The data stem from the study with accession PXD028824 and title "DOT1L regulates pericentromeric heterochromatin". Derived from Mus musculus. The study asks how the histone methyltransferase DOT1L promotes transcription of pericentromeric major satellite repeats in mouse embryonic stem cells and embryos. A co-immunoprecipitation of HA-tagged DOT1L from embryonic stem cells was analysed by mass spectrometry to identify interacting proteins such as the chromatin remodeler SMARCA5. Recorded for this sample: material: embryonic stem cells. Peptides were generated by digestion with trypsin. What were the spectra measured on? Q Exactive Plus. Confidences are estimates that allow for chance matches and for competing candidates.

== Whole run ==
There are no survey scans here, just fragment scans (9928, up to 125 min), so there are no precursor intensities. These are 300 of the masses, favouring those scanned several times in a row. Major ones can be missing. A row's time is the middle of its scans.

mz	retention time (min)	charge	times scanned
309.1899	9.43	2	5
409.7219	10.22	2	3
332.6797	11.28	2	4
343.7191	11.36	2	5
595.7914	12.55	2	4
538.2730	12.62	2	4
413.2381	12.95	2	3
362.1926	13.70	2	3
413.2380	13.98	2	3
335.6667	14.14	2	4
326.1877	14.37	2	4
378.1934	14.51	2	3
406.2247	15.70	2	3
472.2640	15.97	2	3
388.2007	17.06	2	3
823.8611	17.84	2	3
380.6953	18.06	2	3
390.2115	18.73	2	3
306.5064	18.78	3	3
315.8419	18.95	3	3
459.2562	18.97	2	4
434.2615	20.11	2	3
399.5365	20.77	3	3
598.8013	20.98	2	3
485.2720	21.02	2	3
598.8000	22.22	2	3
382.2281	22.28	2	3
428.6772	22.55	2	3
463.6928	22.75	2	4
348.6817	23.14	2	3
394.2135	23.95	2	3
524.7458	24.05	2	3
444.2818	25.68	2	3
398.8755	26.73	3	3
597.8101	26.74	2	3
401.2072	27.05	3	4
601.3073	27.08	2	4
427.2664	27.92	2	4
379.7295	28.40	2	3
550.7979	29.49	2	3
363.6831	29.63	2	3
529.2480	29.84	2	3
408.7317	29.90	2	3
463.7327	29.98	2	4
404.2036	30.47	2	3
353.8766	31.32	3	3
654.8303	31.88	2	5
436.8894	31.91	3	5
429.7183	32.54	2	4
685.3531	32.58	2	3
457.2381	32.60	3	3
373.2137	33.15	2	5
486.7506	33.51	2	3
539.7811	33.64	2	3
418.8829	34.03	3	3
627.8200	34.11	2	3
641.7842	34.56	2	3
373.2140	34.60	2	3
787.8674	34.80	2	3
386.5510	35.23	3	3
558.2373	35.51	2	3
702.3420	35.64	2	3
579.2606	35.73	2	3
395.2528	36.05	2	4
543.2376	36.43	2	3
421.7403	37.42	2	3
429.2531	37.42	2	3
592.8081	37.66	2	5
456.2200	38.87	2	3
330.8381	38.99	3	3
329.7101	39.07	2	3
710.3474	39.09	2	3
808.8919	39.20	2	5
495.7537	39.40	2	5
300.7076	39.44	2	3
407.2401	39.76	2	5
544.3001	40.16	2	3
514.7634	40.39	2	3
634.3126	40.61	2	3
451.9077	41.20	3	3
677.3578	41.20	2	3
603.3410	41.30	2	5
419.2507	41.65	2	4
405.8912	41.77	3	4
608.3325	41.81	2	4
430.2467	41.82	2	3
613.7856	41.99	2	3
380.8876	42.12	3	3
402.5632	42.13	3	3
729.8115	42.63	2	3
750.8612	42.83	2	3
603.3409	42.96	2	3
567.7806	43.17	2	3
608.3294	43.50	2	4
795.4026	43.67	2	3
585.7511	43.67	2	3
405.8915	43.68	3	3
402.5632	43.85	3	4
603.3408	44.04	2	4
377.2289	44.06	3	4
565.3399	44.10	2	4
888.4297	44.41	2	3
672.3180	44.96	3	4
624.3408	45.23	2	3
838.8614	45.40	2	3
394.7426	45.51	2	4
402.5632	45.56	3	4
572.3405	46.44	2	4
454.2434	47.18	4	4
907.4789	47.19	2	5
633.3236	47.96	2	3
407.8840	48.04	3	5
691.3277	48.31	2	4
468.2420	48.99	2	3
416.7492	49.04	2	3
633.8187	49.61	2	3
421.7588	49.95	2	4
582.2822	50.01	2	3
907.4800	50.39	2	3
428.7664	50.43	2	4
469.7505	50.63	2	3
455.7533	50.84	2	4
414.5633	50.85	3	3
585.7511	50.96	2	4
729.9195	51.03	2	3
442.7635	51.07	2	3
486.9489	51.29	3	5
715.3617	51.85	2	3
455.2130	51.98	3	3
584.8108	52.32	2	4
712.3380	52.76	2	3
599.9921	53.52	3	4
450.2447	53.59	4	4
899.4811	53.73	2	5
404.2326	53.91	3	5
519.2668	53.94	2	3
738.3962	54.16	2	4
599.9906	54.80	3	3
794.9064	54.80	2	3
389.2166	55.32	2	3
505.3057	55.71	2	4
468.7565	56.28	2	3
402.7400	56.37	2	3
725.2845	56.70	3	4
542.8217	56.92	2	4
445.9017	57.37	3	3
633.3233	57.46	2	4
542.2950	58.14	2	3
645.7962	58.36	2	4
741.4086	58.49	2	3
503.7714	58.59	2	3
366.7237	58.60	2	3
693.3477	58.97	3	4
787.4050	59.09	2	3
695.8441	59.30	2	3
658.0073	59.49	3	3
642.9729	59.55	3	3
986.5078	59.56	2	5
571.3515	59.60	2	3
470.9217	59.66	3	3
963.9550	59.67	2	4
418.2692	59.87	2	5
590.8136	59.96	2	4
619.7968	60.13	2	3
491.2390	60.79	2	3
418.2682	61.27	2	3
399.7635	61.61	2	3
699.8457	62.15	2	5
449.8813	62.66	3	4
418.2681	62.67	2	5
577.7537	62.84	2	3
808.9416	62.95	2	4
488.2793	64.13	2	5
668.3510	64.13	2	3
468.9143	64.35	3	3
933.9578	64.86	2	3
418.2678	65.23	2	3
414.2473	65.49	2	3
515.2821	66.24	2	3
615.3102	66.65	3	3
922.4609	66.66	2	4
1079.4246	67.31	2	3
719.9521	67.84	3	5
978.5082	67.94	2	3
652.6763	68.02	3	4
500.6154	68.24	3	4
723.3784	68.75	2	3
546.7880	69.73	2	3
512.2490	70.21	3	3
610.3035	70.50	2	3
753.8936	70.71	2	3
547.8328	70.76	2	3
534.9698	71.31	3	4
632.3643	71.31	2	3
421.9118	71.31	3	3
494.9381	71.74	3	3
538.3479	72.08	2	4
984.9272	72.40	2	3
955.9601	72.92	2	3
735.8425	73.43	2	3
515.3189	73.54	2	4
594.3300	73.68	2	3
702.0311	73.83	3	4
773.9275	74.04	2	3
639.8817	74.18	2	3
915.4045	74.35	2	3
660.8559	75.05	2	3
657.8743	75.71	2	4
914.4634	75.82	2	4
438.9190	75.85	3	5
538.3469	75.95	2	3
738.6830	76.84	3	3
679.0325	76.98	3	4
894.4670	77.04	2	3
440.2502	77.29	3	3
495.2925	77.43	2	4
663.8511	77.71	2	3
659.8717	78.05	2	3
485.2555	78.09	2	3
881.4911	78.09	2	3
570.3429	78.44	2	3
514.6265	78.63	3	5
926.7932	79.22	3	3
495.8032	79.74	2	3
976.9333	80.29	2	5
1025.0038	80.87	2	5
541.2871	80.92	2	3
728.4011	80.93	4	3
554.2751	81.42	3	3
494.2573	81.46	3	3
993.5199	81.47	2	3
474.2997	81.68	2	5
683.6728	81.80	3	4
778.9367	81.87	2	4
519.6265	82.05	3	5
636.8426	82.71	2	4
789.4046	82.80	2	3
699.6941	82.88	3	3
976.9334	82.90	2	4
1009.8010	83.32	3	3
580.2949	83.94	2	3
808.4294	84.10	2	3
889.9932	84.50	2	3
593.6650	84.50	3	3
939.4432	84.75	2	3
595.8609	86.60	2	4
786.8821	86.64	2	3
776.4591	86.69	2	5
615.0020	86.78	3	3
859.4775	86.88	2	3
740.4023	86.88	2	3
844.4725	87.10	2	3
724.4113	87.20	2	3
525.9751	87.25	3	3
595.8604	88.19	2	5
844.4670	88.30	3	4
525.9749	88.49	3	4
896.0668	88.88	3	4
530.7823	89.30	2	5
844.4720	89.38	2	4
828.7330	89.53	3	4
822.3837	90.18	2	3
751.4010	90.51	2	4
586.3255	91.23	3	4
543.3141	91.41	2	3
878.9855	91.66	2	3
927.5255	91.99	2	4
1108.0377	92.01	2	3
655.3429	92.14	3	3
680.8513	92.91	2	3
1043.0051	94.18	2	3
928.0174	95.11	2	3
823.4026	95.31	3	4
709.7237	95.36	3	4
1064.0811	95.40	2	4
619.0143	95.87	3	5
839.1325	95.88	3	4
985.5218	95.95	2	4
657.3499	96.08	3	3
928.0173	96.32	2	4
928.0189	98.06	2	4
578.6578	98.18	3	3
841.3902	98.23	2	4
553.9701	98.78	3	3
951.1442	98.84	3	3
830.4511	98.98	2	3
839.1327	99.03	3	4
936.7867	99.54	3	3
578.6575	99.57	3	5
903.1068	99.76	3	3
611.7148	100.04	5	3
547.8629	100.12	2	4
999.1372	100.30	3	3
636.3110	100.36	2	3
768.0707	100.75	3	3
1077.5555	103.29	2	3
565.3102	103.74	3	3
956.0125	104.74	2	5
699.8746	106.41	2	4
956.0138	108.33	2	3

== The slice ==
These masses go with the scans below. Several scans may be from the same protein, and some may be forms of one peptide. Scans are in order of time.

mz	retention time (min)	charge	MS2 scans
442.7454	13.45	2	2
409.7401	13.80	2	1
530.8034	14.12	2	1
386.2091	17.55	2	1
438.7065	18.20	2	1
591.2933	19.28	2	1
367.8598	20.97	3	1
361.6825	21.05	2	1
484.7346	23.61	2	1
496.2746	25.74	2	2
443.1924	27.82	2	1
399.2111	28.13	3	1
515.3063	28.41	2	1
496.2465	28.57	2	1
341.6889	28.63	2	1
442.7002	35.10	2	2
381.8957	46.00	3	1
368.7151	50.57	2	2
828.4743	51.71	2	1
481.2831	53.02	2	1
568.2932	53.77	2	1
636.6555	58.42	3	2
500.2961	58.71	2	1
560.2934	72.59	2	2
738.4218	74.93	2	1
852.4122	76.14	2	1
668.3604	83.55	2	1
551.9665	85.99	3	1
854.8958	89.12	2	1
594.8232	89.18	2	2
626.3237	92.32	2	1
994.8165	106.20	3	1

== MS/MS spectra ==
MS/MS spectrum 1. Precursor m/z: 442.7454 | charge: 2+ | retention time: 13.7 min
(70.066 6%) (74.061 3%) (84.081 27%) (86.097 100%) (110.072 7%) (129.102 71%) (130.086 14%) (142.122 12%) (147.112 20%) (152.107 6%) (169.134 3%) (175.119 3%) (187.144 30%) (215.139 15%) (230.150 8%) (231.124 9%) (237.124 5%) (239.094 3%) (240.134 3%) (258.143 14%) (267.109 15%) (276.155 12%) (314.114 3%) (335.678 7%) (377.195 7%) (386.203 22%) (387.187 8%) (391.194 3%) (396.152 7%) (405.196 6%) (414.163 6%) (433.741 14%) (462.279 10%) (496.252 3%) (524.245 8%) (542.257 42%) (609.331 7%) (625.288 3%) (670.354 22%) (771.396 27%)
Marked peaks: y1 at 147.112, y2 at 276.155, y3 at 405.196, y4 at 542.257, y5 at 670.354, y5²⁺ at 335.678, y6 at 771.396, y6²⁺ at 386.203, b2 at 215.139, b5 at 609.331, y1-H2O at 129.102, y1-NH3 at 130.086, y2-H2O at 258.143, y3-H2O at 387.187, y4-H2O at 524.245, y6-H2O²⁺ at 377.195, b4-H2O at 462.279, a2 at 187.144, precursor-H2O²⁺ at 433.741, int(TK) at 230.150, int(HE) at 267.109, int(HEE) at 396.152, int(TKHE) at 496.252, imm(T) at 74.061, imm(K-NH3) at 84.081, imm(L/I) at 86.097, imm(H) at 110.072
Possible sequences:
- LTKHEEK, near certain, 99%
Source protein: Large ribosomal subunit protein uL29 (Rpl35, Q6ZWV7)

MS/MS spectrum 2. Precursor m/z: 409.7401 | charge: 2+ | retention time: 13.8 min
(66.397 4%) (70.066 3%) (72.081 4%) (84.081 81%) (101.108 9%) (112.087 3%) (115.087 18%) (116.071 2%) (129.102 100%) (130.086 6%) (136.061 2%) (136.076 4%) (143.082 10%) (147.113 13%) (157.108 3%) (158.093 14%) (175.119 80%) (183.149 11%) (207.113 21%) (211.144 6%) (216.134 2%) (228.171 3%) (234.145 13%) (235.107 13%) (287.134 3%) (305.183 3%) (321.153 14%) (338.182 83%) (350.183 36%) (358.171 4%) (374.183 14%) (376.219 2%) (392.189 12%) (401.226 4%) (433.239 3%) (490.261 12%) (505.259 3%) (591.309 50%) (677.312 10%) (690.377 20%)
Marked peaks: y1 at 147.113, y2 at 234.145, y3 at 305.183, y4 at 376.219, y5 at 433.239, y6 at 490.261, y7 at 591.309, y8 at 690.377, b2 at 228.171, y1-H2O at 129.102, y1-NH3 at 130.086, y2-H2O at 216.134, b2-NH3 at 211.144, a1 at 101.108, precursor-NH3²⁺ at 401.226, int(TGGA) at 287.134, imm(V) at 72.081, imm(K-NH3) at 84.081
Possible sequences:
- KVTGGAASK, near certain, 99%
Source protein: Large ribosomal subunit protein uL29 (Rpl35, Q6ZWV7)

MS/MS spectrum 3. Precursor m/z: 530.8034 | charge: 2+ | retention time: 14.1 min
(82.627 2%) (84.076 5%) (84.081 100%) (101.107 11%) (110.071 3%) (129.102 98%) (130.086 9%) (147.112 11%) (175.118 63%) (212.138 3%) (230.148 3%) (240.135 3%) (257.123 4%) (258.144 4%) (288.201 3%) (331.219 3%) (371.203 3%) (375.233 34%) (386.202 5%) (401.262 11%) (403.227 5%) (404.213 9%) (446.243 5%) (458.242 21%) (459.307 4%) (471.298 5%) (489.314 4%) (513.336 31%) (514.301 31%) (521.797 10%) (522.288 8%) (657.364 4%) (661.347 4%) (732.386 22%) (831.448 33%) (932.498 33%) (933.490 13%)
Marked peaks: y1 at 147.112, y3 at 404.213, y5 at 661.347, y6 at 732.386, y7 at 831.448, y8 at 932.498, b2 at 230.148, y1-H2O at 129.102, y1-NH3 at 130.086, y2-H2O at 258.144, y3-H2O at 386.202, y4-H2O at 514.301, y8-NH3²⁺ at 458.242, b2-H2O at 212.138, a1 at 101.107, precursor-H2O²⁺ at 521.797, precursor-NH3²⁺ at 522.288, imm(K-NH3) at 84.081
Possible sequences:
- KTVAEKQEK, near certain, 99%
Source protein: Putative RNA-binding protein Luc7-like 1 (Luc7l, Q9CYI4)

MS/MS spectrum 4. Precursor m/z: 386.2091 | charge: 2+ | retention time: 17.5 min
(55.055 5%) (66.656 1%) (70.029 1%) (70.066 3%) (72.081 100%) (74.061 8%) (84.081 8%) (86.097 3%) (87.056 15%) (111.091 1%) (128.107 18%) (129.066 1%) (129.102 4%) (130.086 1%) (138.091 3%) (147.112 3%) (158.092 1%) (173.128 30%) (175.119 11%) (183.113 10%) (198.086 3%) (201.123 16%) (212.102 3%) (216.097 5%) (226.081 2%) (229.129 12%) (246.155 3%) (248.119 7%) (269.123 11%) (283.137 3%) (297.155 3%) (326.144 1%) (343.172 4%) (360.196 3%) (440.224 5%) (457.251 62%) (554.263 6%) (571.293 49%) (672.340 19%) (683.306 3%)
Marked peaks: y1 at 175.119, y2 at 246.155, y3 at 360.196, y4 at 457.251, y4²⁺ at 229.129, y5 at 571.293, y6 at 672.340, b2 at 201.123, y1-NH3 at 158.092, y3-NH3 at 343.172, y4-NH3 at 440.224, y5-NH3 at 554.263, b2-H2O at 183.113, b3-H2O at 297.155, a2 at 173.128, int(TN-H2O) at 198.086, int(NP) at 212.102, int(TN) at 216.097, int(PNA) at 283.137, int(NPN) at 326.144, imm(P) at 70.066, imm(V) at 72.081, imm(T) at 74.061, imm(N) at 87.056
Possible sequences:
- VTNPNAR, near certain, 99%
Source protein: Large ribosomal subunit protein eL32 (Rpl32, P62911)

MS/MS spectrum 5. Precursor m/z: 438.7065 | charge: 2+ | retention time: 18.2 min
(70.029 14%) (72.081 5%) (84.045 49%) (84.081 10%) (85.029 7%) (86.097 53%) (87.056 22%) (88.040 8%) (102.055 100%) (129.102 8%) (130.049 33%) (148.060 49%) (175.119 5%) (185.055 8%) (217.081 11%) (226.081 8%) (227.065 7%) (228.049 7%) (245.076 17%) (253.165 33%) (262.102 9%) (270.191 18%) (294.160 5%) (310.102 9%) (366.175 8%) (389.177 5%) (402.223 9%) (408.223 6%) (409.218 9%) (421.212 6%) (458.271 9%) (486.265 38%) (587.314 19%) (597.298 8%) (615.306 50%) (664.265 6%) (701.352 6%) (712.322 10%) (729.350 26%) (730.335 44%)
Marked peaks: y1 at 148.060, y2 at 262.102, b2 at 270.191, b4 at 486.265, b5 at 615.306, b6 at 729.350, y1-H2O at 130.049, y2-NH3 at 245.076, b2-NH3 at 253.165, b5-H2O at 597.298, b6-NH3 at 712.322, a4 at 458.271, a5 at 587.314, a6 at 701.352, int(SE) at 217.081, imm(E-H2O) at 84.045, imm(L/I) at 86.097, imm(N) at 87.056, imm(E) at 102.055
Possible sequences:
- LRSEENE, near certain, 99%
Source protein: Large ribosomal subunit protein eL32 (Rpl32, P62911)

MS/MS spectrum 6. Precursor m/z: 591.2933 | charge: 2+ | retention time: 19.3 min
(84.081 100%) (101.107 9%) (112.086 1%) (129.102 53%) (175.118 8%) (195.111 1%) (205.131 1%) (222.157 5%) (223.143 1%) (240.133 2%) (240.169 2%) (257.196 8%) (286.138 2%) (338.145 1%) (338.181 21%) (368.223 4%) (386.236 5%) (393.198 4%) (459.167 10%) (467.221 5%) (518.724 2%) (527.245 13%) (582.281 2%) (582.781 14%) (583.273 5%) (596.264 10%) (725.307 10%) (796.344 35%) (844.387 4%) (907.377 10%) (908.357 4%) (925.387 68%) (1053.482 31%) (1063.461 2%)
Marked peaks: y1 at 175.118, y2 at 338.181, y3 at 467.221, y4 at 596.264, y5 at 725.307, y6 at 796.344, y7 at 925.387, y8 at 1053.482, y8²⁺ at 527.245, b2 at 257.196, b3 at 386.236, y7-H2O at 907.377, y7-NH3 at 908.357, b2-NH3 at 240.169, a1 at 101.107, precursor-H2O²⁺ at 582.281, precursor-NH3²⁺ at 582.781, imm(K-NH3) at 84.081, imm(R-NH3) at 112.086
Possible sequences:
- KKEAEEEYR, near certain, 99%
Source protein: Putative RNA-binding protein Luc7-like 1 (Luc7l, Q9CYI4)

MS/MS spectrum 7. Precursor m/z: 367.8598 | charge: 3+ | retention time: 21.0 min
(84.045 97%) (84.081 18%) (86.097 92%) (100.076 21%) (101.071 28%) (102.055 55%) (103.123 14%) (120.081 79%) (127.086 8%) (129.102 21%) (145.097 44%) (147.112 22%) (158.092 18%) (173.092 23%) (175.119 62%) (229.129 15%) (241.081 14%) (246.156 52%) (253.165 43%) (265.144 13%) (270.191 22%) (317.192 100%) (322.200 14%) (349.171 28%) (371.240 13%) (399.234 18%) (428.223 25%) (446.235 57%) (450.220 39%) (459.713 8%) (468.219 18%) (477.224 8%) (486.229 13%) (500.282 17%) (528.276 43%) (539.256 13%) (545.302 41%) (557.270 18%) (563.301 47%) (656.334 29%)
Marked peaks: y1 at 175.119, y2 at 246.156, y3 at 317.192, y4 at 446.235, b2 at 270.191, b3 at 399.234, b4 at 528.276, b5 at 656.334, y1-NH3 at 158.092, y2-NH3 at 229.129, y4-H2O at 428.223, y5-NH3 at 557.270, y8-NH3²⁺ at 486.229, b2-NH3 at 253.165, b2-NH3²⁺ at 127.086, a3 at 371.240, a4 at 500.282, imm(E-H2O) at 84.045, imm(L/I) at 86.097, imm(Q) at 101.071, imm(E) at 102.055
Possible sequences:
- LREEQEAAR, near certain, 99%
Source protein: Histone-lysine N-methyltransferase, H3 lysine-79 specific (Dot1l, H9LAN6)

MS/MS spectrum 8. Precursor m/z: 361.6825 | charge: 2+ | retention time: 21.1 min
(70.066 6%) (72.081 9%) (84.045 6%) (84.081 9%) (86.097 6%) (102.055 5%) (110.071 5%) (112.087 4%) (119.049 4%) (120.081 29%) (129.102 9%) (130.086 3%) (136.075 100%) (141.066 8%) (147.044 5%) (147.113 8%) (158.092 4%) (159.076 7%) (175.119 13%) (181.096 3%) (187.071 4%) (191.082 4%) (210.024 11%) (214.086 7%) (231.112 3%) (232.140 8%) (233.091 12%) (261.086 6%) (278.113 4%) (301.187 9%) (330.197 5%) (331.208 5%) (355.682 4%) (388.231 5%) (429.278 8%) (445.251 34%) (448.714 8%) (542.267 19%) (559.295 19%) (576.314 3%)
Marked peaks: y1 at 175.119, y2 at 232.140, y3 at 331.208, y4 at 388.231, y5 at 445.251, y6 at 559.295, b2 at 278.113, y1-NH3 at 158.092, y6-NH3 at 542.267, b2-NH3 at 261.086, imm(V) at 72.081, imm(R-NH3) at 112.087, imm(Y) at 136.075
Possible sequences:
- YNGGVGR, near certain, 99%
Source protein: Large ribosomal subunit protein uL22 (Rpl17, Q9CPR4)

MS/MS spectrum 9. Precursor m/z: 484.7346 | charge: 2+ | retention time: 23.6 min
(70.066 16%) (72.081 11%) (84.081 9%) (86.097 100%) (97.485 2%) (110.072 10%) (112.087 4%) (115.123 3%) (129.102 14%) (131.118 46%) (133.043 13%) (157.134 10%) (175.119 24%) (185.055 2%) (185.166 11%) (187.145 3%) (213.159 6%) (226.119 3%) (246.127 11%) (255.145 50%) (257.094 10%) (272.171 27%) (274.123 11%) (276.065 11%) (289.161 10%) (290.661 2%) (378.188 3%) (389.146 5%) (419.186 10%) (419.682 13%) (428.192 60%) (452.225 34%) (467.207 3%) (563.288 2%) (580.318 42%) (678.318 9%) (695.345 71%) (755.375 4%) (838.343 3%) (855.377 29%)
Marked peaks: y1 at 175.119, y2 at 289.161, y3 at 452.225, y4 at 580.318, y4²⁺ at 290.661, y5 at 695.345, y6 at 855.377, y6²⁺ at 428.192, b2 at 274.123, b3 at 389.146, y4-NH3 at 563.288, y5-NH3 at 678.318, y6-NH3 at 838.343, y6-H2O²⁺ at 419.186, y6-NH3²⁺ at 419.682, a2 at 246.127, int(C[Carbamidomethyl]D) at 276.065, imm(K-NH3) at 84.081, imm(L/I) at 86.097, imm(R-NH3) at 112.087, imm(C(cam)) at 133.043
Possible sequences:
- LC[Carbamidomethyl]DKYNR, near certain, 99%
Source protein: Histone-lysine N-methyltransferase, H3 lysine-79 specific (Dot1l, H9LAN6)

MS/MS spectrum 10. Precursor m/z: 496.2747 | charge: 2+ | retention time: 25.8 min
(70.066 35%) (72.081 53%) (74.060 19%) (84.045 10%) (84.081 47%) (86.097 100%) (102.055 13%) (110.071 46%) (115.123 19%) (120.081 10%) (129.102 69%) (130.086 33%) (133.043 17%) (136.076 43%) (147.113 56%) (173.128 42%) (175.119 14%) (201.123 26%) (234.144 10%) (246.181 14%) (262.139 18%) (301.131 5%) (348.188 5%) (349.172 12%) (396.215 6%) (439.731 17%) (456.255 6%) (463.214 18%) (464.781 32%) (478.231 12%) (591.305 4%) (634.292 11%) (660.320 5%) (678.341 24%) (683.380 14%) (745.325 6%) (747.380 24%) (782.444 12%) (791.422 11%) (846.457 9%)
Marked peaks: y1 at 147.113, y2 at 234.144, y3 at 348.188, y4 at 463.214, y5 at 591.305, y6 at 678.341, y7 at 791.422, y7²⁺ at 396.215, y8²⁺ at 439.731, b2 at 201.123, y1-H2O at 129.102, y1-NH3 at 130.086, a2 at 173.128, imm(K-NH3) at 84.081, imm(L/I) at 86.097
Possible sequences:
- LSISKDNSK, near certain, 99%
Source protein: Igh protein (Igh, Q91X92) (or a close relative)

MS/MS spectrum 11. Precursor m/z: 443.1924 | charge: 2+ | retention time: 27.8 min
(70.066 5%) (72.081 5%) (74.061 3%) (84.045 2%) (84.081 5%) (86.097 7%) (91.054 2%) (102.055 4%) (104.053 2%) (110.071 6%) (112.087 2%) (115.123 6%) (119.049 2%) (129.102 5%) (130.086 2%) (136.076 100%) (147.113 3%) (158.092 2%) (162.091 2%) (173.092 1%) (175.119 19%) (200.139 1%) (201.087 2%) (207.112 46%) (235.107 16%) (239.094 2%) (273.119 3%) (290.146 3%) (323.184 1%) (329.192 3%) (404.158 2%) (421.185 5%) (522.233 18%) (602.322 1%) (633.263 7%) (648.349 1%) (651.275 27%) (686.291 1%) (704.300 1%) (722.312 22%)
Marked peaks: y1 at 175.119, y2 at 290.146, y3 at 421.185, y4 at 522.233, y5 at 651.275, y6 at 722.312, b2 at 235.107, y1-NH3 at 158.092, y2-NH3 at 273.119, y3-NH3 at 404.158, y5-H2O at 633.263, y6-H2O at 704.300, a2 at 207.112, int(AE-CO) at 173.092, int(AE) at 201.087, imm(T) at 74.061, imm(E-H2O) at 84.045, imm(E) at 102.055, imm(M) at 104.053, imm(R-NH3) at 112.087, imm(Y) at 136.076
Possible sequences:
- YAETMDR, near certain, 99%
Source protein: Histone-lysine N-methyltransferase, H3 lysine-79 specific (Dot1l, H9LAN6)

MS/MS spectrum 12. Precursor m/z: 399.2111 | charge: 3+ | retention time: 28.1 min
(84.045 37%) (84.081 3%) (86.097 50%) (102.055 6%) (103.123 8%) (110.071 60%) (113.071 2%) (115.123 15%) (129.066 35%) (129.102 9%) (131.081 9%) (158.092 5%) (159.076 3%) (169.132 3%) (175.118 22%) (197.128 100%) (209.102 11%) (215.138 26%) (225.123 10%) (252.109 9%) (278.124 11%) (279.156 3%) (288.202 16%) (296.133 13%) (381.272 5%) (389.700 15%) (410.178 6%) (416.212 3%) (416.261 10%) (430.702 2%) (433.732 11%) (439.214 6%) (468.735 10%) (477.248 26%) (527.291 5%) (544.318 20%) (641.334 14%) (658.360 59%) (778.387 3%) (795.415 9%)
Marked peaks: y1 at 175.118, y2 at 288.202, y3 at 416.261, y4 at 544.318, y5 at 658.360, y6 at 795.415, y7²⁺ at 433.732, y8²⁺ at 477.248, y1-NH3 at 158.092, y4-NH3 at 527.291, y5-NH3 at 641.334, y6-NH3 at 778.387, y6-NH3²⁺ at 389.700, y8-NH3²⁺ at 468.735, b2-H2O at 225.123, a1 at 102.055, a2 at 215.138, int(SA-CO) at 131.081, int(SA) at 159.076, int(AH) at 209.102, int(HN) at 252.109, int(SAH-H2O) at 278.124, int(SAH) at 296.133, int(SAHN) at 410.178, imm(E-H2O) at 84.045, imm(L/I) at 86.097, imm(H) at 110.071
Possible sequences:
- EISAHNQQLR, near certain, 99%
Source protein: Histone-lysine N-methyltransferase, H3 lysine-79 specific (Dot1l, H9LAN6)

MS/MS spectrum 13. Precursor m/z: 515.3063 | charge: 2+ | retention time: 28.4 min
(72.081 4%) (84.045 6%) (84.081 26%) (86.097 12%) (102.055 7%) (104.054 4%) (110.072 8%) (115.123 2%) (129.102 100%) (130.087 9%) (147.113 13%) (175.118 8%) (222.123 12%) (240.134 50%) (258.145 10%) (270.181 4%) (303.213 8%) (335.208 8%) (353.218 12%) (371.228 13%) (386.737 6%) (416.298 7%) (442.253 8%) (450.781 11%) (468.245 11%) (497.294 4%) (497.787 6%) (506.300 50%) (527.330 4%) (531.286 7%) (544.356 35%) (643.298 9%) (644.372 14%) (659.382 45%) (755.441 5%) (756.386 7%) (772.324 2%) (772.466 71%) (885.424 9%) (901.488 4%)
Marked peaks: y1 at 147.113, y2 at 303.213, y3 at 416.298, y4 at 544.356, y5 at 659.382, y6 at 772.466, y6²⁺ at 386.737, y7²⁺ at 450.781, b2 at 258.145, b3 at 371.228, b7²⁺ at 442.253, y1-H2O at 129.102, y1-NH3 at 130.087, y4-NH3 at 527.330, y6-NH3 at 755.441, b2-H2O at 240.134, b3-H2O at 353.218, b4-H2O at 468.245, a1 at 102.055, precursor-H2O²⁺ at 506.300, imm(E-H2O) at 84.045, imm(K-NH3) at 84.081, imm(L/I) at 86.097
Possible sequences:
- EKLDQLRK, near certain, 99%
Source protein: Putative RNA-binding protein Luc7-like 1 (Luc7l, Q9CYI4)

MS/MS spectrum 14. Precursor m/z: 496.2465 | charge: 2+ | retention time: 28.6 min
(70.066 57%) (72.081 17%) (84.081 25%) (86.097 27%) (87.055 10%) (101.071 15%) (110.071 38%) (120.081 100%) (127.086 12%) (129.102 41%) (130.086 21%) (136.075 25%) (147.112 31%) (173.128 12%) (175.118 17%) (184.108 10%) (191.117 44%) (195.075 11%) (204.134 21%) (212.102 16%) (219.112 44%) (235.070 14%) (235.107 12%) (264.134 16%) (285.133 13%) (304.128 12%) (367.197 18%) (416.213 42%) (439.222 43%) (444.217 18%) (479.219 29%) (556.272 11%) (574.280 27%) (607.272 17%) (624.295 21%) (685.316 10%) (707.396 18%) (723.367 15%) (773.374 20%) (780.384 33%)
Marked peaks: y1 at 147.112, y2 at 204.134, y4 at 416.213, y6 at 574.280, y8 at 773.374, b2 at 219.112, y1-H2O at 129.102, y1-NH3 at 130.086, y6-H2O at 556.272, y7-NH3 at 685.316, a2 at 191.117, imm(P) at 70.066, imm(K-NH3) at 84.081, imm(Q) at 101.071, imm(F) at 120.081
Possible sequences:
- FAAQGTPDGK, very likely, 95%
Source protein: Left-right determination factor 1 (Lefty1, Q64280) (or a close relative)
Probable second peptide in the scan: NPGVQEGYK (2+), giving b2 at 212.102, y3 at 367.197, y5 at 624.295, y6 at 723.367, y7 at 780.384

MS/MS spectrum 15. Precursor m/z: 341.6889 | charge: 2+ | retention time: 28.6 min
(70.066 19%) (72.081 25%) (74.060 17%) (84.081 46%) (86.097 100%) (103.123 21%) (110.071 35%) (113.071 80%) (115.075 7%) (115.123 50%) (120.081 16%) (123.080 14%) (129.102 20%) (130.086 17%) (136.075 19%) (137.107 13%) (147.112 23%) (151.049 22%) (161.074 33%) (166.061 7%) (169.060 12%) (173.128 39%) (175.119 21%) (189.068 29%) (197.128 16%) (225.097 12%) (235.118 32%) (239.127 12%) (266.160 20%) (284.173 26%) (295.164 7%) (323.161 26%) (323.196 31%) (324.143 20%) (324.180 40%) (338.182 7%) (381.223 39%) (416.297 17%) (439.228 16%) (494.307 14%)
Marked peaks: -
Possible sequences: unknown

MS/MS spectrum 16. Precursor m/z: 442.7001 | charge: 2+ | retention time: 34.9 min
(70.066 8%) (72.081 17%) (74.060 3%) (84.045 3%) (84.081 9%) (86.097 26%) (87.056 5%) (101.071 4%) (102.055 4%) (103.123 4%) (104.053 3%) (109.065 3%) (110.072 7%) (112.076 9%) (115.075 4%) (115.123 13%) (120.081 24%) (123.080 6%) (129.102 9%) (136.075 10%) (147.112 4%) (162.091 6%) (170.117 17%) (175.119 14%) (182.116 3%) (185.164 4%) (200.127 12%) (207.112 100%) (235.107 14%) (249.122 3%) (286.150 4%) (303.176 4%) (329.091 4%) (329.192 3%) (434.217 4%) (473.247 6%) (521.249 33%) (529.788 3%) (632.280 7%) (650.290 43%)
Marked peaks: y1 at 175.119, y2 at 303.176, y3 at 434.217, y4 at 521.249, y5 at 650.290, b2 at 235.107, y2-NH3 at 286.150, y5-H2O at 632.280, a2 at 207.112, imm(E-H2O) at 84.045, imm(Q) at 101.071, imm(E) at 102.055, imm(M) at 104.053, imm(F) at 120.081
Possible sequences:
- SFESMQR, near certain, 99%
Source protein: Histone-lysine N-methyltransferase, H3 lysine-79 specific (Dot1l, H9LAN6)

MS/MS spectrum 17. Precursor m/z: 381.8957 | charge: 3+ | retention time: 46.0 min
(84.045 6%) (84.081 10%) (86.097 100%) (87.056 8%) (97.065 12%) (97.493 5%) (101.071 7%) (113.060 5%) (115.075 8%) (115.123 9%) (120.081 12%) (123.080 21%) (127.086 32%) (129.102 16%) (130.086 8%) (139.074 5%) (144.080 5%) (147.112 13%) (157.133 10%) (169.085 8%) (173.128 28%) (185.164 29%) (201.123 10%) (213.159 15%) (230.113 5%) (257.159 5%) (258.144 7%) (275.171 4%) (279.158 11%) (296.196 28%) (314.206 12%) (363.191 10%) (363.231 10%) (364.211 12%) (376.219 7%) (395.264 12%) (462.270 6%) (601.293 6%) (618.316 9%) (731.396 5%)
Marked peaks: y1 at 147.112, y2 at 275.171, y3 at 376.219, y5 at 618.316, y6 at 731.396, b2 at 213.159, b3 at 314.206, y1-H2O at 129.102, y1-NH3 at 130.086, y2-H2O at 257.159, y2-NH3 at 258.144, y5-NH3 at 601.293, b3-H2O at 296.196, b4-H2O at 395.264, a2 at 185.164, int(TV-CO) at 173.128, int(TV) at 201.123, int(QT) at 230.113, imm(Q-NH3) at 84.045, imm(K-NH3) at 84.081, imm(L/I) at 86.097, imm(N) at 87.056, imm(Q) at 101.071
Possible sequences:
- VLTVINQTQK, near certain, 99%
Source protein: Large ribosomal subunit protein uL29 (Rpl35, Q6ZWV7)

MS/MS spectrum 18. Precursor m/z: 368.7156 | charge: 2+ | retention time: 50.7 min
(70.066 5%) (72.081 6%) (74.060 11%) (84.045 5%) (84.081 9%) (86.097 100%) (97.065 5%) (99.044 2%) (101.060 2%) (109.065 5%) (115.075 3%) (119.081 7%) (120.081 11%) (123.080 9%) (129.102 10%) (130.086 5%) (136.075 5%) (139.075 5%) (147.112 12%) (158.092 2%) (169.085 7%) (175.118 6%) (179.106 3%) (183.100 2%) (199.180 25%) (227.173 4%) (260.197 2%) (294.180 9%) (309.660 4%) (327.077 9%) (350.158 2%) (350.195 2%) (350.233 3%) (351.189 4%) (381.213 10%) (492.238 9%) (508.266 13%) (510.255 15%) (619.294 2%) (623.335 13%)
Marked peaks: -
Possible sequences: unknown

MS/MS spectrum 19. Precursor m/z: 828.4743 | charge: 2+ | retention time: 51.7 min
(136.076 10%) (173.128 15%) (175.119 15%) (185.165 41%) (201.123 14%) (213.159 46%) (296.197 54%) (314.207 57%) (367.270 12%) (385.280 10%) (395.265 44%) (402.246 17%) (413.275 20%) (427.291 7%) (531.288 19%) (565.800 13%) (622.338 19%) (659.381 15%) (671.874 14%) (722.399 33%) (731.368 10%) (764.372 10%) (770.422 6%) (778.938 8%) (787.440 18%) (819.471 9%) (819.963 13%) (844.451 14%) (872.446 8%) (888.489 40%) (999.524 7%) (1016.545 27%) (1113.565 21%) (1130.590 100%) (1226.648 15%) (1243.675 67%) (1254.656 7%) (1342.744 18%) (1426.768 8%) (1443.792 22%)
Relative to scan 17, the neutral mass is about 512.27 Da heavier. The peaks in common include scan 17's b2 and b3. Moved by the same mass: scan 17's y1 to 659.381 (y5 here), y2 to 787.440 (y6 here), y3 to 888.489 (y7 here), y5 to 1130.590 (y9 here), y6 to 1243.675 (y10 here).
Marked peaks: y1 at 175.119, y3 at 402.246, y4 at 531.288, y5 at 659.381, y6 at 787.440, y7 at 888.489, y8 at 1016.545, y9 at 1130.590, y9²⁺ at 565.800, y10 at 1243.675, y10²⁺ at 622.338, y11 at 1342.744, y11²⁺ at 671.874, y12 at 1443.792, y12²⁺ at 722.399, y13²⁺ at 778.938, b2 at 213.159, b3 at 314.207, b4 at 413.275, y8-NH3 at 999.524, y9-NH3 at 1113.565, y10-NH3 at 1226.648, y12-NH3 at 1426.768, b3-H2O at 296.197, b4-H2O at 395.265, a2 at 185.165, a4 at 385.280, precursor-H2O²⁺ at 819.471, precursor-NH3²⁺ at 819.963, int(TV-CO) at 173.128, int(TV) at 201.123, int(LTVI) at 427.291
Possible sequences:
- VLTVINQTQKENLR, near certain, 99%
Source protein: Large ribosomal subunit protein uL29 (Rpl35, Q6ZWV7)

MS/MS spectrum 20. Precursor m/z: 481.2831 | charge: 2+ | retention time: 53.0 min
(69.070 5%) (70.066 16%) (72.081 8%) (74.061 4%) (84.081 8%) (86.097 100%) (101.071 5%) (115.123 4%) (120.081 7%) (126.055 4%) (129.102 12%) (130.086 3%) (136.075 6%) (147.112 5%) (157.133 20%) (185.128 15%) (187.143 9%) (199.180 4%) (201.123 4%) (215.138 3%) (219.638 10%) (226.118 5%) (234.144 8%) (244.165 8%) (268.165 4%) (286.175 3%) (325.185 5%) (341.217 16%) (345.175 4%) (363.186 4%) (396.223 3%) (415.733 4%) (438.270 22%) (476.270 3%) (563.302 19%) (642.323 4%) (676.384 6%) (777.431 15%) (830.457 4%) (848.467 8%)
Marked peaks: y1 at 147.112, y2 at 234.144, y3 at 363.186, y4 at 476.270, y5 at 563.302, y6 at 676.384, y7 at 777.431, y8 at 848.467, b2 at 185.128, b3 at 286.175, y1-H2O at 129.102, y1-NH3 at 130.086, y3-H2O at 345.175, y8-H2O at 830.457, y8-H2O²⁺ at 415.733, b3-H2O at 268.165, a2 at 157.133, int(TI-CO) at 187.143, int(IS) at 201.123, int(TI) at 215.138, imm(T) at 74.061, imm(K-NH3) at 84.081, imm(L/I) at 86.097
Possible sequences:
- IATISLESK, near certain, 99%
Source protein: Histone-lysine N-methyltransferase, H3 lysine-79 specific (Dot1l, H9LAN6)

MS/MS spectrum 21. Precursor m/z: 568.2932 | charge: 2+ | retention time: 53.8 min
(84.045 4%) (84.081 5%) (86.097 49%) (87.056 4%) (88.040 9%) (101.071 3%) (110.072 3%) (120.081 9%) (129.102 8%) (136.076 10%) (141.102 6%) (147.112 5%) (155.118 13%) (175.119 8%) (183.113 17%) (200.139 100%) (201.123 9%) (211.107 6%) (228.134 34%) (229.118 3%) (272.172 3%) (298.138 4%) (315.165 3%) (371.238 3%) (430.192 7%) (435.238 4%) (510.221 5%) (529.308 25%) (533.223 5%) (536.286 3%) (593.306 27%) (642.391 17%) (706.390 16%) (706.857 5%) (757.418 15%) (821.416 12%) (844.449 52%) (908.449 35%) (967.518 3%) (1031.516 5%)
Marked peaks: y1 at 175.119, y3 at 435.238, y4 at 536.286, y5 at 593.306, y6 at 706.390, y7 at 821.416, y8 at 908.449, b2 at 228.134, b3 at 315.165, b4 at 430.192, y3-CH4SO at 371.238, y5-CH4SO at 529.308, y6-CH4SO at 642.391, y7-CH4SO at 757.418, y8-CH4SO at 844.449, b2-NH3 at 211.107, b3-NH3 at 298.138, a1 at 87.056, a2 at 200.139, int(LS-H2O) at 183.113, int(LS) at 201.123, int(DI) at 229.118, imm(L/I) at 86.097, imm(D) at 88.040
Possible sequences:
- NLSDIGTIM[Oxidation]R, near certain, 99%
Source protein: Histone-lysine N-methyltransferase, H3 lysine-79 specific (Dot1l, H9LAN6)

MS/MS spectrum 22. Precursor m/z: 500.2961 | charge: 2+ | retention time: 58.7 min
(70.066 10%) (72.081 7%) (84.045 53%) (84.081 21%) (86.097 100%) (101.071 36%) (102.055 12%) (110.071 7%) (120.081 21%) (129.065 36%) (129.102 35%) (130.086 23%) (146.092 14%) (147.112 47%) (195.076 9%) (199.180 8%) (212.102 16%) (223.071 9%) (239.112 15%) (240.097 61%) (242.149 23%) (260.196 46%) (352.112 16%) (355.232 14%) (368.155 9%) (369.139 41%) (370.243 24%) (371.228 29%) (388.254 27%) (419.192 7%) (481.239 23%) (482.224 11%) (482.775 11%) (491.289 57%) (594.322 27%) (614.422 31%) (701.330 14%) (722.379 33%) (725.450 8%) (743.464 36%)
Marked peaks: y1 at 147.112, y2 at 260.196, y3 at 388.254, y5 at 614.422, y6 at 743.464, y1-H2O at 129.102, y1-NH3 at 130.086, y3-H2O at 370.243, y3-NH3 at 371.228, y6-H2O at 725.450, b2-H2O at 239.112, b2-NH3 at 240.097, b3-H2O at 368.155, b3-NH3 at 369.139, b4-H2O at 481.239, b4-NH3 at 482.224, b5-H2O at 594.322, b6-H2O at 722.379, a1 at 101.071, precursor-H2O²⁺ at 491.289, int(LQ) at 242.149, int(LLQ) at 355.232, imm(E-H2O) at 84.045, imm(K-NH3) at 84.081, imm(L/I) at 86.097, imm(E) at 102.055
Possible sequences:
- QQELLQLK, near certain, 99%
Source protein: Histone-lysine N-methyltransferase, H3 lysine-79 specific (Dot1l, H9LAN6)

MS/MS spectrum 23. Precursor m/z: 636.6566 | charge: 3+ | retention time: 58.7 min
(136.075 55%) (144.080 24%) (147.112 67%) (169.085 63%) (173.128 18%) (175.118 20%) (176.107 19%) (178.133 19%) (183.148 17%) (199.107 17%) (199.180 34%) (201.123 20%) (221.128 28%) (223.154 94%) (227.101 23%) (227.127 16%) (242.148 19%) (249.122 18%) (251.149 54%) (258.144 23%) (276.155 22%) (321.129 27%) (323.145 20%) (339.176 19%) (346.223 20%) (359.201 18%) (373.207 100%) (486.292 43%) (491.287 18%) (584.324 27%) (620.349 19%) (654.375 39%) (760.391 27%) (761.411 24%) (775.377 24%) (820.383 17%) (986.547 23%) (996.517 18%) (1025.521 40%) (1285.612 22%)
Marked peaks: y1 at 147.112, y2 at 276.155, y3 at 373.207, y7 at 775.377, b2 at 251.149, b5 at 620.349, b8 at 996.517, y2-H2O at 258.144, b3-H2O at 346.223, a2 at 223.154, int(VT-CO) at 173.128, int(PE-CO) at 199.107, int(VT) at 201.123, int(PE) at 227.101, int(LQ) at 242.148, imm(Y) at 136.075
Possible sequences:
- HILQQVYNHSVTDPEK, very likely, 90%
Source protein: Histone-lysine N-methyltransferase, H3 lysine-79 specific (Dot1l, H9LAN6)

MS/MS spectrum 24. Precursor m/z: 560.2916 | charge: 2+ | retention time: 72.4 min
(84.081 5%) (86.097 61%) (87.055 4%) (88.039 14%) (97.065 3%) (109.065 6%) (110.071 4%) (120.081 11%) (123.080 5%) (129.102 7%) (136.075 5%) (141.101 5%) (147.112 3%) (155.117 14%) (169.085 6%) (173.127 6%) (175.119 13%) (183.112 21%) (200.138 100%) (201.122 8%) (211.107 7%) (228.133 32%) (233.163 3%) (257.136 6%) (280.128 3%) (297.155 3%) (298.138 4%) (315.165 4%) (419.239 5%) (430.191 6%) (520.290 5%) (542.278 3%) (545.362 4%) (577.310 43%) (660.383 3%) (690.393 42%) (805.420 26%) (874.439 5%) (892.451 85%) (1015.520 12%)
Compared with scan 21, this peptide measures about 16.00 Da lighter. Recurring here: that scan's b2, b3, b4 and y1. Shifted by that mass: that scan's y3 to 419.239, y4 to 520.290, y5 to 577.310, y6 to 690.393, y7 to 805.420.
Marked peaks: y1 at 175.119, y3 at 419.239, y4 at 520.290, y5 at 577.310, y6 at 690.393, y7 at 805.420, y8 at 892.451, b2 at 228.133, b3 at 315.165, b4 at 430.191, y8-H2O at 874.439, b2-NH3 at 211.107, b3-H2O at 297.155, b3-NH3 at 298.138, a1 at 87.055, a2 at 200.138, int(LS-CO) at 173.127, int(LS-H2O) at 183.112, int(LS) at 201.122, imm(L/I) at 86.097, imm(D) at 88.039
Possible sequences:
- NLSDIGTIMR, very likely, 90%
Source protein: Histone-lysine N-methyltransferase, H3 lysine-79 specific (Dot1l, H9LAN6)

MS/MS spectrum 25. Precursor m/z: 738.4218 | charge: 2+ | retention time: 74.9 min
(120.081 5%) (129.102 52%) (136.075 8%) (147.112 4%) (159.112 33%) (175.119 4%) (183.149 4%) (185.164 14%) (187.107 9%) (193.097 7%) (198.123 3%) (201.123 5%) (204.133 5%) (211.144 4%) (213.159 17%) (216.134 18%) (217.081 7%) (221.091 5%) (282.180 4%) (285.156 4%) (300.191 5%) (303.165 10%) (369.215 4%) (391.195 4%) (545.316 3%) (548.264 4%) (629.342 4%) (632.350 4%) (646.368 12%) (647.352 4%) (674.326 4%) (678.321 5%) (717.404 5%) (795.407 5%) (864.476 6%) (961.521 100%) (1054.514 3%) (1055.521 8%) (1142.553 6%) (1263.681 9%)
Marked peaks: y1 at 175.119, y5 at 646.368, y6 at 717.404, y7 at 864.476, y8 at 961.521, y9²⁺ at 545.316, y11 at 1263.681, y11²⁺ at 632.350, b2 at 213.159, b3 at 300.191, y5-NH3 at 629.342, b3-H2O at 282.180, b4-H2O at 369.215, a2 at 185.164, int(VS-CO) at 159.112, int(PL-CO) at 183.149, int(VS) at 187.107, int(SK-H2O) at 198.123, int(PL) at 211.144, int(SK) at 216.134, int(SSK-H2O) at 285.156, int(SSK) at 303.165, imm(F) at 120.081
Possible sequences:
- IVSSKPFAPLNFR, near certain, 99%
Source protein: Histone-lysine N-methyltransferase, H3 lysine-79 specific (Dot1l, H9LAN6)

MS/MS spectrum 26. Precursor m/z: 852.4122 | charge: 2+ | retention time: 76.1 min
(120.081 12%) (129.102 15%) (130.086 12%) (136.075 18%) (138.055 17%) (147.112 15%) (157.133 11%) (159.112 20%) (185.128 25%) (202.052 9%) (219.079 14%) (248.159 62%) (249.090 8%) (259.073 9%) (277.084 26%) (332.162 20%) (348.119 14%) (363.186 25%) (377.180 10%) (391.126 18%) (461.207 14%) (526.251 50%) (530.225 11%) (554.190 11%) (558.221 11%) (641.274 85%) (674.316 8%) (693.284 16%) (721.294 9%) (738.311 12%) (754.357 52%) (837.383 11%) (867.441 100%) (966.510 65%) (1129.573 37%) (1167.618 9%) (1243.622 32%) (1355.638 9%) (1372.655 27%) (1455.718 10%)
Marked peaks: y1 at 147.112, y2 at 248.159, y3 at 363.186, y4 at 526.251, y5 at 641.274, y6 at 754.357, y7 at 867.441, y8 at 966.510, y9 at 1129.573, y10 at 1243.622, y11 at 1372.655, b2 at 185.128, b3 at 332.162, b4 at 461.207, b6 at 738.311, b7 at 837.383, y1-H2O at 129.102, y1-NH3 at 130.086, y11-NH3 at 1355.638, b5-NH3 at 558.221, b6-CH4SO at 674.316, a2 at 157.133, int(AM[Oxidation]) at 219.079, int(M[Oxidation]E-CO) at 249.090, int(M[Oxidation]E-H2O) at 259.073, int(M[Oxidation]E) at 277.084, int(AM[Oxidation]E) at 348.119, int(NYV) at 377.180, int(M[Oxidation]EN) at 391.126, int(M[Oxidation]ENY) at 554.190, imm(Y) at 136.075
Possible sequences:
- LAM[Oxidation]ENYVLIDYDTK, near certain, 99%
Source protein: Histone-lysine N-methyltransferase, H3 lysine-79 specific (Dot1l, H9LAN6)

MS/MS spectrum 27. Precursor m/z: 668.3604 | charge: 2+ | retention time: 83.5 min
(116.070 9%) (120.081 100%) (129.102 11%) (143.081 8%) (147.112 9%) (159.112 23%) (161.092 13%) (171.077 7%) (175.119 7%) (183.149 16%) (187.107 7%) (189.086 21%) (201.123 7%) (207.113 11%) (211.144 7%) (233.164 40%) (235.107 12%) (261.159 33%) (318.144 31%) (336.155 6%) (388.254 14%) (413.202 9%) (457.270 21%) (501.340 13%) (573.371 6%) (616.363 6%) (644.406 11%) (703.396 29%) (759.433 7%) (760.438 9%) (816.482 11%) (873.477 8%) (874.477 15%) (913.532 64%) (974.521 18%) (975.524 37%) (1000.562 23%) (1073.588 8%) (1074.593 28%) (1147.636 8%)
Marked peaks: y1 at 147.112, y4 at 388.254, y5 at 501.340, y6 at 616.363, y7 at 703.396, y8 at 816.482, y9 at 913.532, y9²⁺ at 457.270, y10 at 1000.562, y11 at 1147.636, b2 at 189.086, b3 at 336.155, y1-H2O at 129.102, y2-NH3 at 201.123, b2-H2O at 171.077, b3-H2O at 318.144, a2 at 161.092, int(PI-CO) at 183.149, int(FS-CO) at 207.113, int(PI) at 211.144, int(FS) at 235.107, int(PISD) at 413.202, imm(F) at 120.081
Possible sequences:
- STFSPISDLGLAK, near certain, 99%
Source protein: Histone-lysine N-methyltransferase, H3 lysine-79 specific (Dot1l, H9LAN6)

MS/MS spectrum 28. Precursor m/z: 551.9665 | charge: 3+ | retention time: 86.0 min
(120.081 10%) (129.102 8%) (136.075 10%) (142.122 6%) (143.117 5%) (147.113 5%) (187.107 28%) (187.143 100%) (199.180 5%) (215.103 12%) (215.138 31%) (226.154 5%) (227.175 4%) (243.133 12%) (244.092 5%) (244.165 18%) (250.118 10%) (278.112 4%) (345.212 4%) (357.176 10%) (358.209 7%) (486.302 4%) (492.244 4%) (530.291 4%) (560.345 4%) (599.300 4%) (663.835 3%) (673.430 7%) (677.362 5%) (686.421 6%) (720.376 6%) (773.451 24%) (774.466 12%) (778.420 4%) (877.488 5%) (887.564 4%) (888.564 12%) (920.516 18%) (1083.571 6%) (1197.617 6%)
Marked peaks: y1 at 147.113, y2 at 244.165, y3 at 358.209, y4 at 486.302, y6 at 686.421, y7 at 773.451, y8 at 920.516, y9 at 1083.571, y10 at 1197.617, y11²⁺ at 663.835, y12²⁺ at 720.376, b2 at 215.138, y1-H2O at 129.102, y2-H2O at 226.154, a2 at 187.143, int(IL-CO) at 199.180, int(IL) at 227.175, int(LE) at 243.133, int(EN) at 244.092, int(NY-CO) at 250.118, int(NY) at 278.112, int(LEN) at 357.176, imm(F) at 120.081, imm(Y) at 136.075
Possible sequences:
- TILENYFSSLKNPK, near certain, 99%
Source protein: Histone-lysine N-methyltransferase, H3 lysine-79 specific (Dot1l, H9LAN6)

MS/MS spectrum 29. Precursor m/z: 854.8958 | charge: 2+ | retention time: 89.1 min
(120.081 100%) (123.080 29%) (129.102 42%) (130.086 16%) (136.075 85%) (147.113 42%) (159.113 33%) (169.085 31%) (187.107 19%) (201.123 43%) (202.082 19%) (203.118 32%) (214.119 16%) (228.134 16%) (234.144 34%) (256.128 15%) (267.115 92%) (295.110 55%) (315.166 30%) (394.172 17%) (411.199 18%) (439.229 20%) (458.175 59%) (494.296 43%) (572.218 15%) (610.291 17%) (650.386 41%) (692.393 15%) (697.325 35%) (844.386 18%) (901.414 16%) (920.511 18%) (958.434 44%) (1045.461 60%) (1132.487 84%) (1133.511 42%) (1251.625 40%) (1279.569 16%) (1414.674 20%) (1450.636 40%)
Marked peaks: y1 at 147.113, y2 at 234.144, y4 at 494.296, y6 at 650.386, y12 at 1251.625, y13 at 1414.674, b2 at 295.110, b3 at 458.175, y1-H2O at 129.102, y1-NH3 at 130.086, a2 at 267.115, int(LS) at 201.123, int(NS) at 202.082, imm(F) at 120.081, imm(Y) at 136.075
Possible sequences:
- M[Oxidation]FYGNSDDIGVFLSK, very likely, 90%
Source protein: Recombining binding protein suppressor of hairless (Rbpj, P31266)

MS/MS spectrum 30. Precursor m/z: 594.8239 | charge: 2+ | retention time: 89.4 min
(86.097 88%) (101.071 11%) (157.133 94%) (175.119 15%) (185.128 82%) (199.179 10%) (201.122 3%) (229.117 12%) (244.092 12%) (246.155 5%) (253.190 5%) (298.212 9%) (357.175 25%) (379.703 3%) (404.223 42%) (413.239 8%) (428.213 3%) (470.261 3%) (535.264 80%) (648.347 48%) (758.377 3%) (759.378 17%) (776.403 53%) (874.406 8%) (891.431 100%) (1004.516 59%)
Marked peaks: y1 at 175.119, y2 at 246.155, y4 at 404.223, y5 at 535.264, y6 at 648.347, y7 at 776.403, y8 at 891.431, y9 at 1004.516, b2 at 185.128, b3 at 298.212, b4 at 413.239, y7-NH3 at 759.378, y7-H2O²⁺ at 379.703, y8-NH3 at 874.406, a2 at 157.133, int(LD-CO) at 201.122, int(LD) at 229.117, int(DQ) at 244.092, int(LDQ) at 357.175, int(LLDQ) at 470.261, imm(L/I) at 86.097, imm(Q) at 101.071
Possible sequences:
- ALLDQLMGTAR, near certain, 99%
Source protein: Putative RNA-binding protein Luc7-like 1 (Luc7l, Q9CYI4)

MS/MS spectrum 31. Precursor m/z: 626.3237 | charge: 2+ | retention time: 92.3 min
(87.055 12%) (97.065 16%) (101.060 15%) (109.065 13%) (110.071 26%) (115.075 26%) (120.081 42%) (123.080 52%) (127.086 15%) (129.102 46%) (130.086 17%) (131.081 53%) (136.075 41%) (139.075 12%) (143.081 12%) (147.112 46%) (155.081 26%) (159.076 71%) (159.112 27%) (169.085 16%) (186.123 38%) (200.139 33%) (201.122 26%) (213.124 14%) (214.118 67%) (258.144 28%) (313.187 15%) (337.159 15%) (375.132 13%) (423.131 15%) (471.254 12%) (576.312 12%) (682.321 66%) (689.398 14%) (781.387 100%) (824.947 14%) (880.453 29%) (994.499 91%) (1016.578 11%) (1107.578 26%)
Marked peaks: y1 at 147.112, y5 at 682.321, y6 at 781.387, y7 at 880.453, y8 at 994.499, b2 at 159.076, b3 at 258.144, b5 at 471.254, y1-H2O at 129.102, y1-NH3 at 130.086, a2 at 131.081, int(VN-CO) at 186.123, int(VN) at 214.118, int(VNV) at 313.187, int(VC[Carbamidomethyl]D) at 375.132, int(C[Carbamidomethyl]DF) at 423.131, imm(N) at 87.055, imm(F) at 120.081
Possible sequences:
- SAVNVVC[Carbamidomethyl]DFLK, near certain, 99%
Source protein: 2'-5'-oligoadenylate synthase 1A (Oas1a, P11928)

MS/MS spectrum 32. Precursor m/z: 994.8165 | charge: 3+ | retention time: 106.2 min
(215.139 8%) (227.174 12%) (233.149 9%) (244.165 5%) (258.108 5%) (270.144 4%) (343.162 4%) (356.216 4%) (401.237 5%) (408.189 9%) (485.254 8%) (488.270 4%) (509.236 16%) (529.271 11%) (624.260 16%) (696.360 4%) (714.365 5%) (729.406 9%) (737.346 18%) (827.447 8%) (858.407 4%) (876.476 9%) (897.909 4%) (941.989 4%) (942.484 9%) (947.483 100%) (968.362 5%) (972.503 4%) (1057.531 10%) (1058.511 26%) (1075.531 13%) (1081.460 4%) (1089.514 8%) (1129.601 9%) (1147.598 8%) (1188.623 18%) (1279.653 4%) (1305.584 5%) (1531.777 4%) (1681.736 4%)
Marked peaks: y3 at 408.189, y4 at 509.236, y5 at 624.260, y6 at 737.346, y8 at 947.483, y9 at 1075.531, y10 at 1188.623, b2 at 227.174, b3 at 356.216, b4 at 485.254, b6 at 714.365, b7 at 827.447, b9 at 1089.514, b11 at 1305.584, y9-H2O at 1057.531, y9-NH3 at 1058.511, y9-H2O²⁺ at 529.271, b6-H2O at 696.360, int(DNL) at 343.162
Possible sequences:
- LLEETQLDM[Oxidation]SEFDNLLQPIIDTC[Carbamidomethyl]TK, near certain, 99%
Source protein: Calcium homeostasis endoplasmic reticulum protein (Cherp, Q8CGZ0)

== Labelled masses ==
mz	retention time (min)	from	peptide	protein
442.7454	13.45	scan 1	LTKHEEK	Rpl35
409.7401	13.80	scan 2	KVTGGAASK	Rpl35
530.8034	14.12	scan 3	KTVAEKQEK	Luc7l
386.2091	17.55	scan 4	VTNPNAR	Rpl32
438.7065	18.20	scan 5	LRSEENE	Rpl32
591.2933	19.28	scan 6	KKEAEEEYR	Luc7l
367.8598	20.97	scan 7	LREEQEAAR	Dot1l
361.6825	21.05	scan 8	YNGGVGR	Rpl17
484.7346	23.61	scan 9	LC[Carbamidomethyl]DKYNR	Dot1l
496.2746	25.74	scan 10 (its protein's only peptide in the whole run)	LSISKDNSK	Igh (or a close relative) (rests on one peptide)
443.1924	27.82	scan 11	YAETMDR	Dot1l
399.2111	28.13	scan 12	EISAHNQQLR	Dot1l
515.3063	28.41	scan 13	EKLDQLRK	Luc7l
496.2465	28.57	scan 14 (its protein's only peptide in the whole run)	FAAQGTPDGK	Lefty1 (or a close relative) (rests on one peptide)
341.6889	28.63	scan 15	unlabelled	-
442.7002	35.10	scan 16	SFESMQR	Dot1l
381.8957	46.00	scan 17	VLTVINQTQK	Rpl35
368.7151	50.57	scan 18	unlabelled	-
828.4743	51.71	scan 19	VLTVINQTQKENLR	Rpl35
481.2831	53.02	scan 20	IATISLESK	Dot1l
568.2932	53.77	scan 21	NLSDIGTIM[Oxidation]R	Dot1l
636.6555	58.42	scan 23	HILQQVYNHSVTDPEK	Dot1l
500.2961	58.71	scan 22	QQELLQLK	Dot1l
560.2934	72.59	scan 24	NLSDIGTIMR	Dot1l
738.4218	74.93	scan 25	IVSSKPFAPLNFR	Dot1l
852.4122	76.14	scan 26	LAM[Oxidation]ENYVLIDYDTK	Dot1l
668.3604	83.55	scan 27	STFSPISDLGLAK	Dot1l
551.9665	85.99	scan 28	TILENYFSSLKNPK	Dot1l
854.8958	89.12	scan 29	M[Oxidation]FYGNSDDIGVFLSK	Rbpj
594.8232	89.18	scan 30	ALLDQLMGTAR	Luc7l
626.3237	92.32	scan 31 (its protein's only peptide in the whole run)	SAVNVVC[Carbamidomethyl]DFLK	Oas1a (rests on one peptide)
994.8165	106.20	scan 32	LLEETQLDM[Oxidation]SEFDNLLQPIIDTC[Carbamidomethyl]TK	Cherp

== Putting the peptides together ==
- Scans 1, 2, 17 and 19: 4 peptides of Large ribosomal subunit protein uL29 (Rpl35, Q6ZWV7). These scans cover residues 35-43, 57-70 and 95-101 of its 123 residues.
- Scans 3, 6, 13 and 30: 4 peptides of Putative RNA-binding protein Luc7-like 1 (Luc7l, Q9CYI4). These scans cover residues 9-19, 166-174 and 223-238 of its 371 residues.
- Scans 4 and 5: 2 peptides of Large ribosomal subunit protein eL32 (Rpl32, P62911). These scans cover residues 122-135 of its 135 residues.
- Scans 7, 9, 11, 12, 16, 20, 21, 22, 23, 24, 25, 26, 27 and 28: 13 peptides of Histone-lysine N-methyltransferase, H3 lysine-79 specific (Dot1l, H9LAN6). These scans cover residues 53-80, 109-124, 194-200, 266-278, 283-292, 320-342, 568-577, 651-658, 1205-1213 and 1244-1256 of its 1736 residues.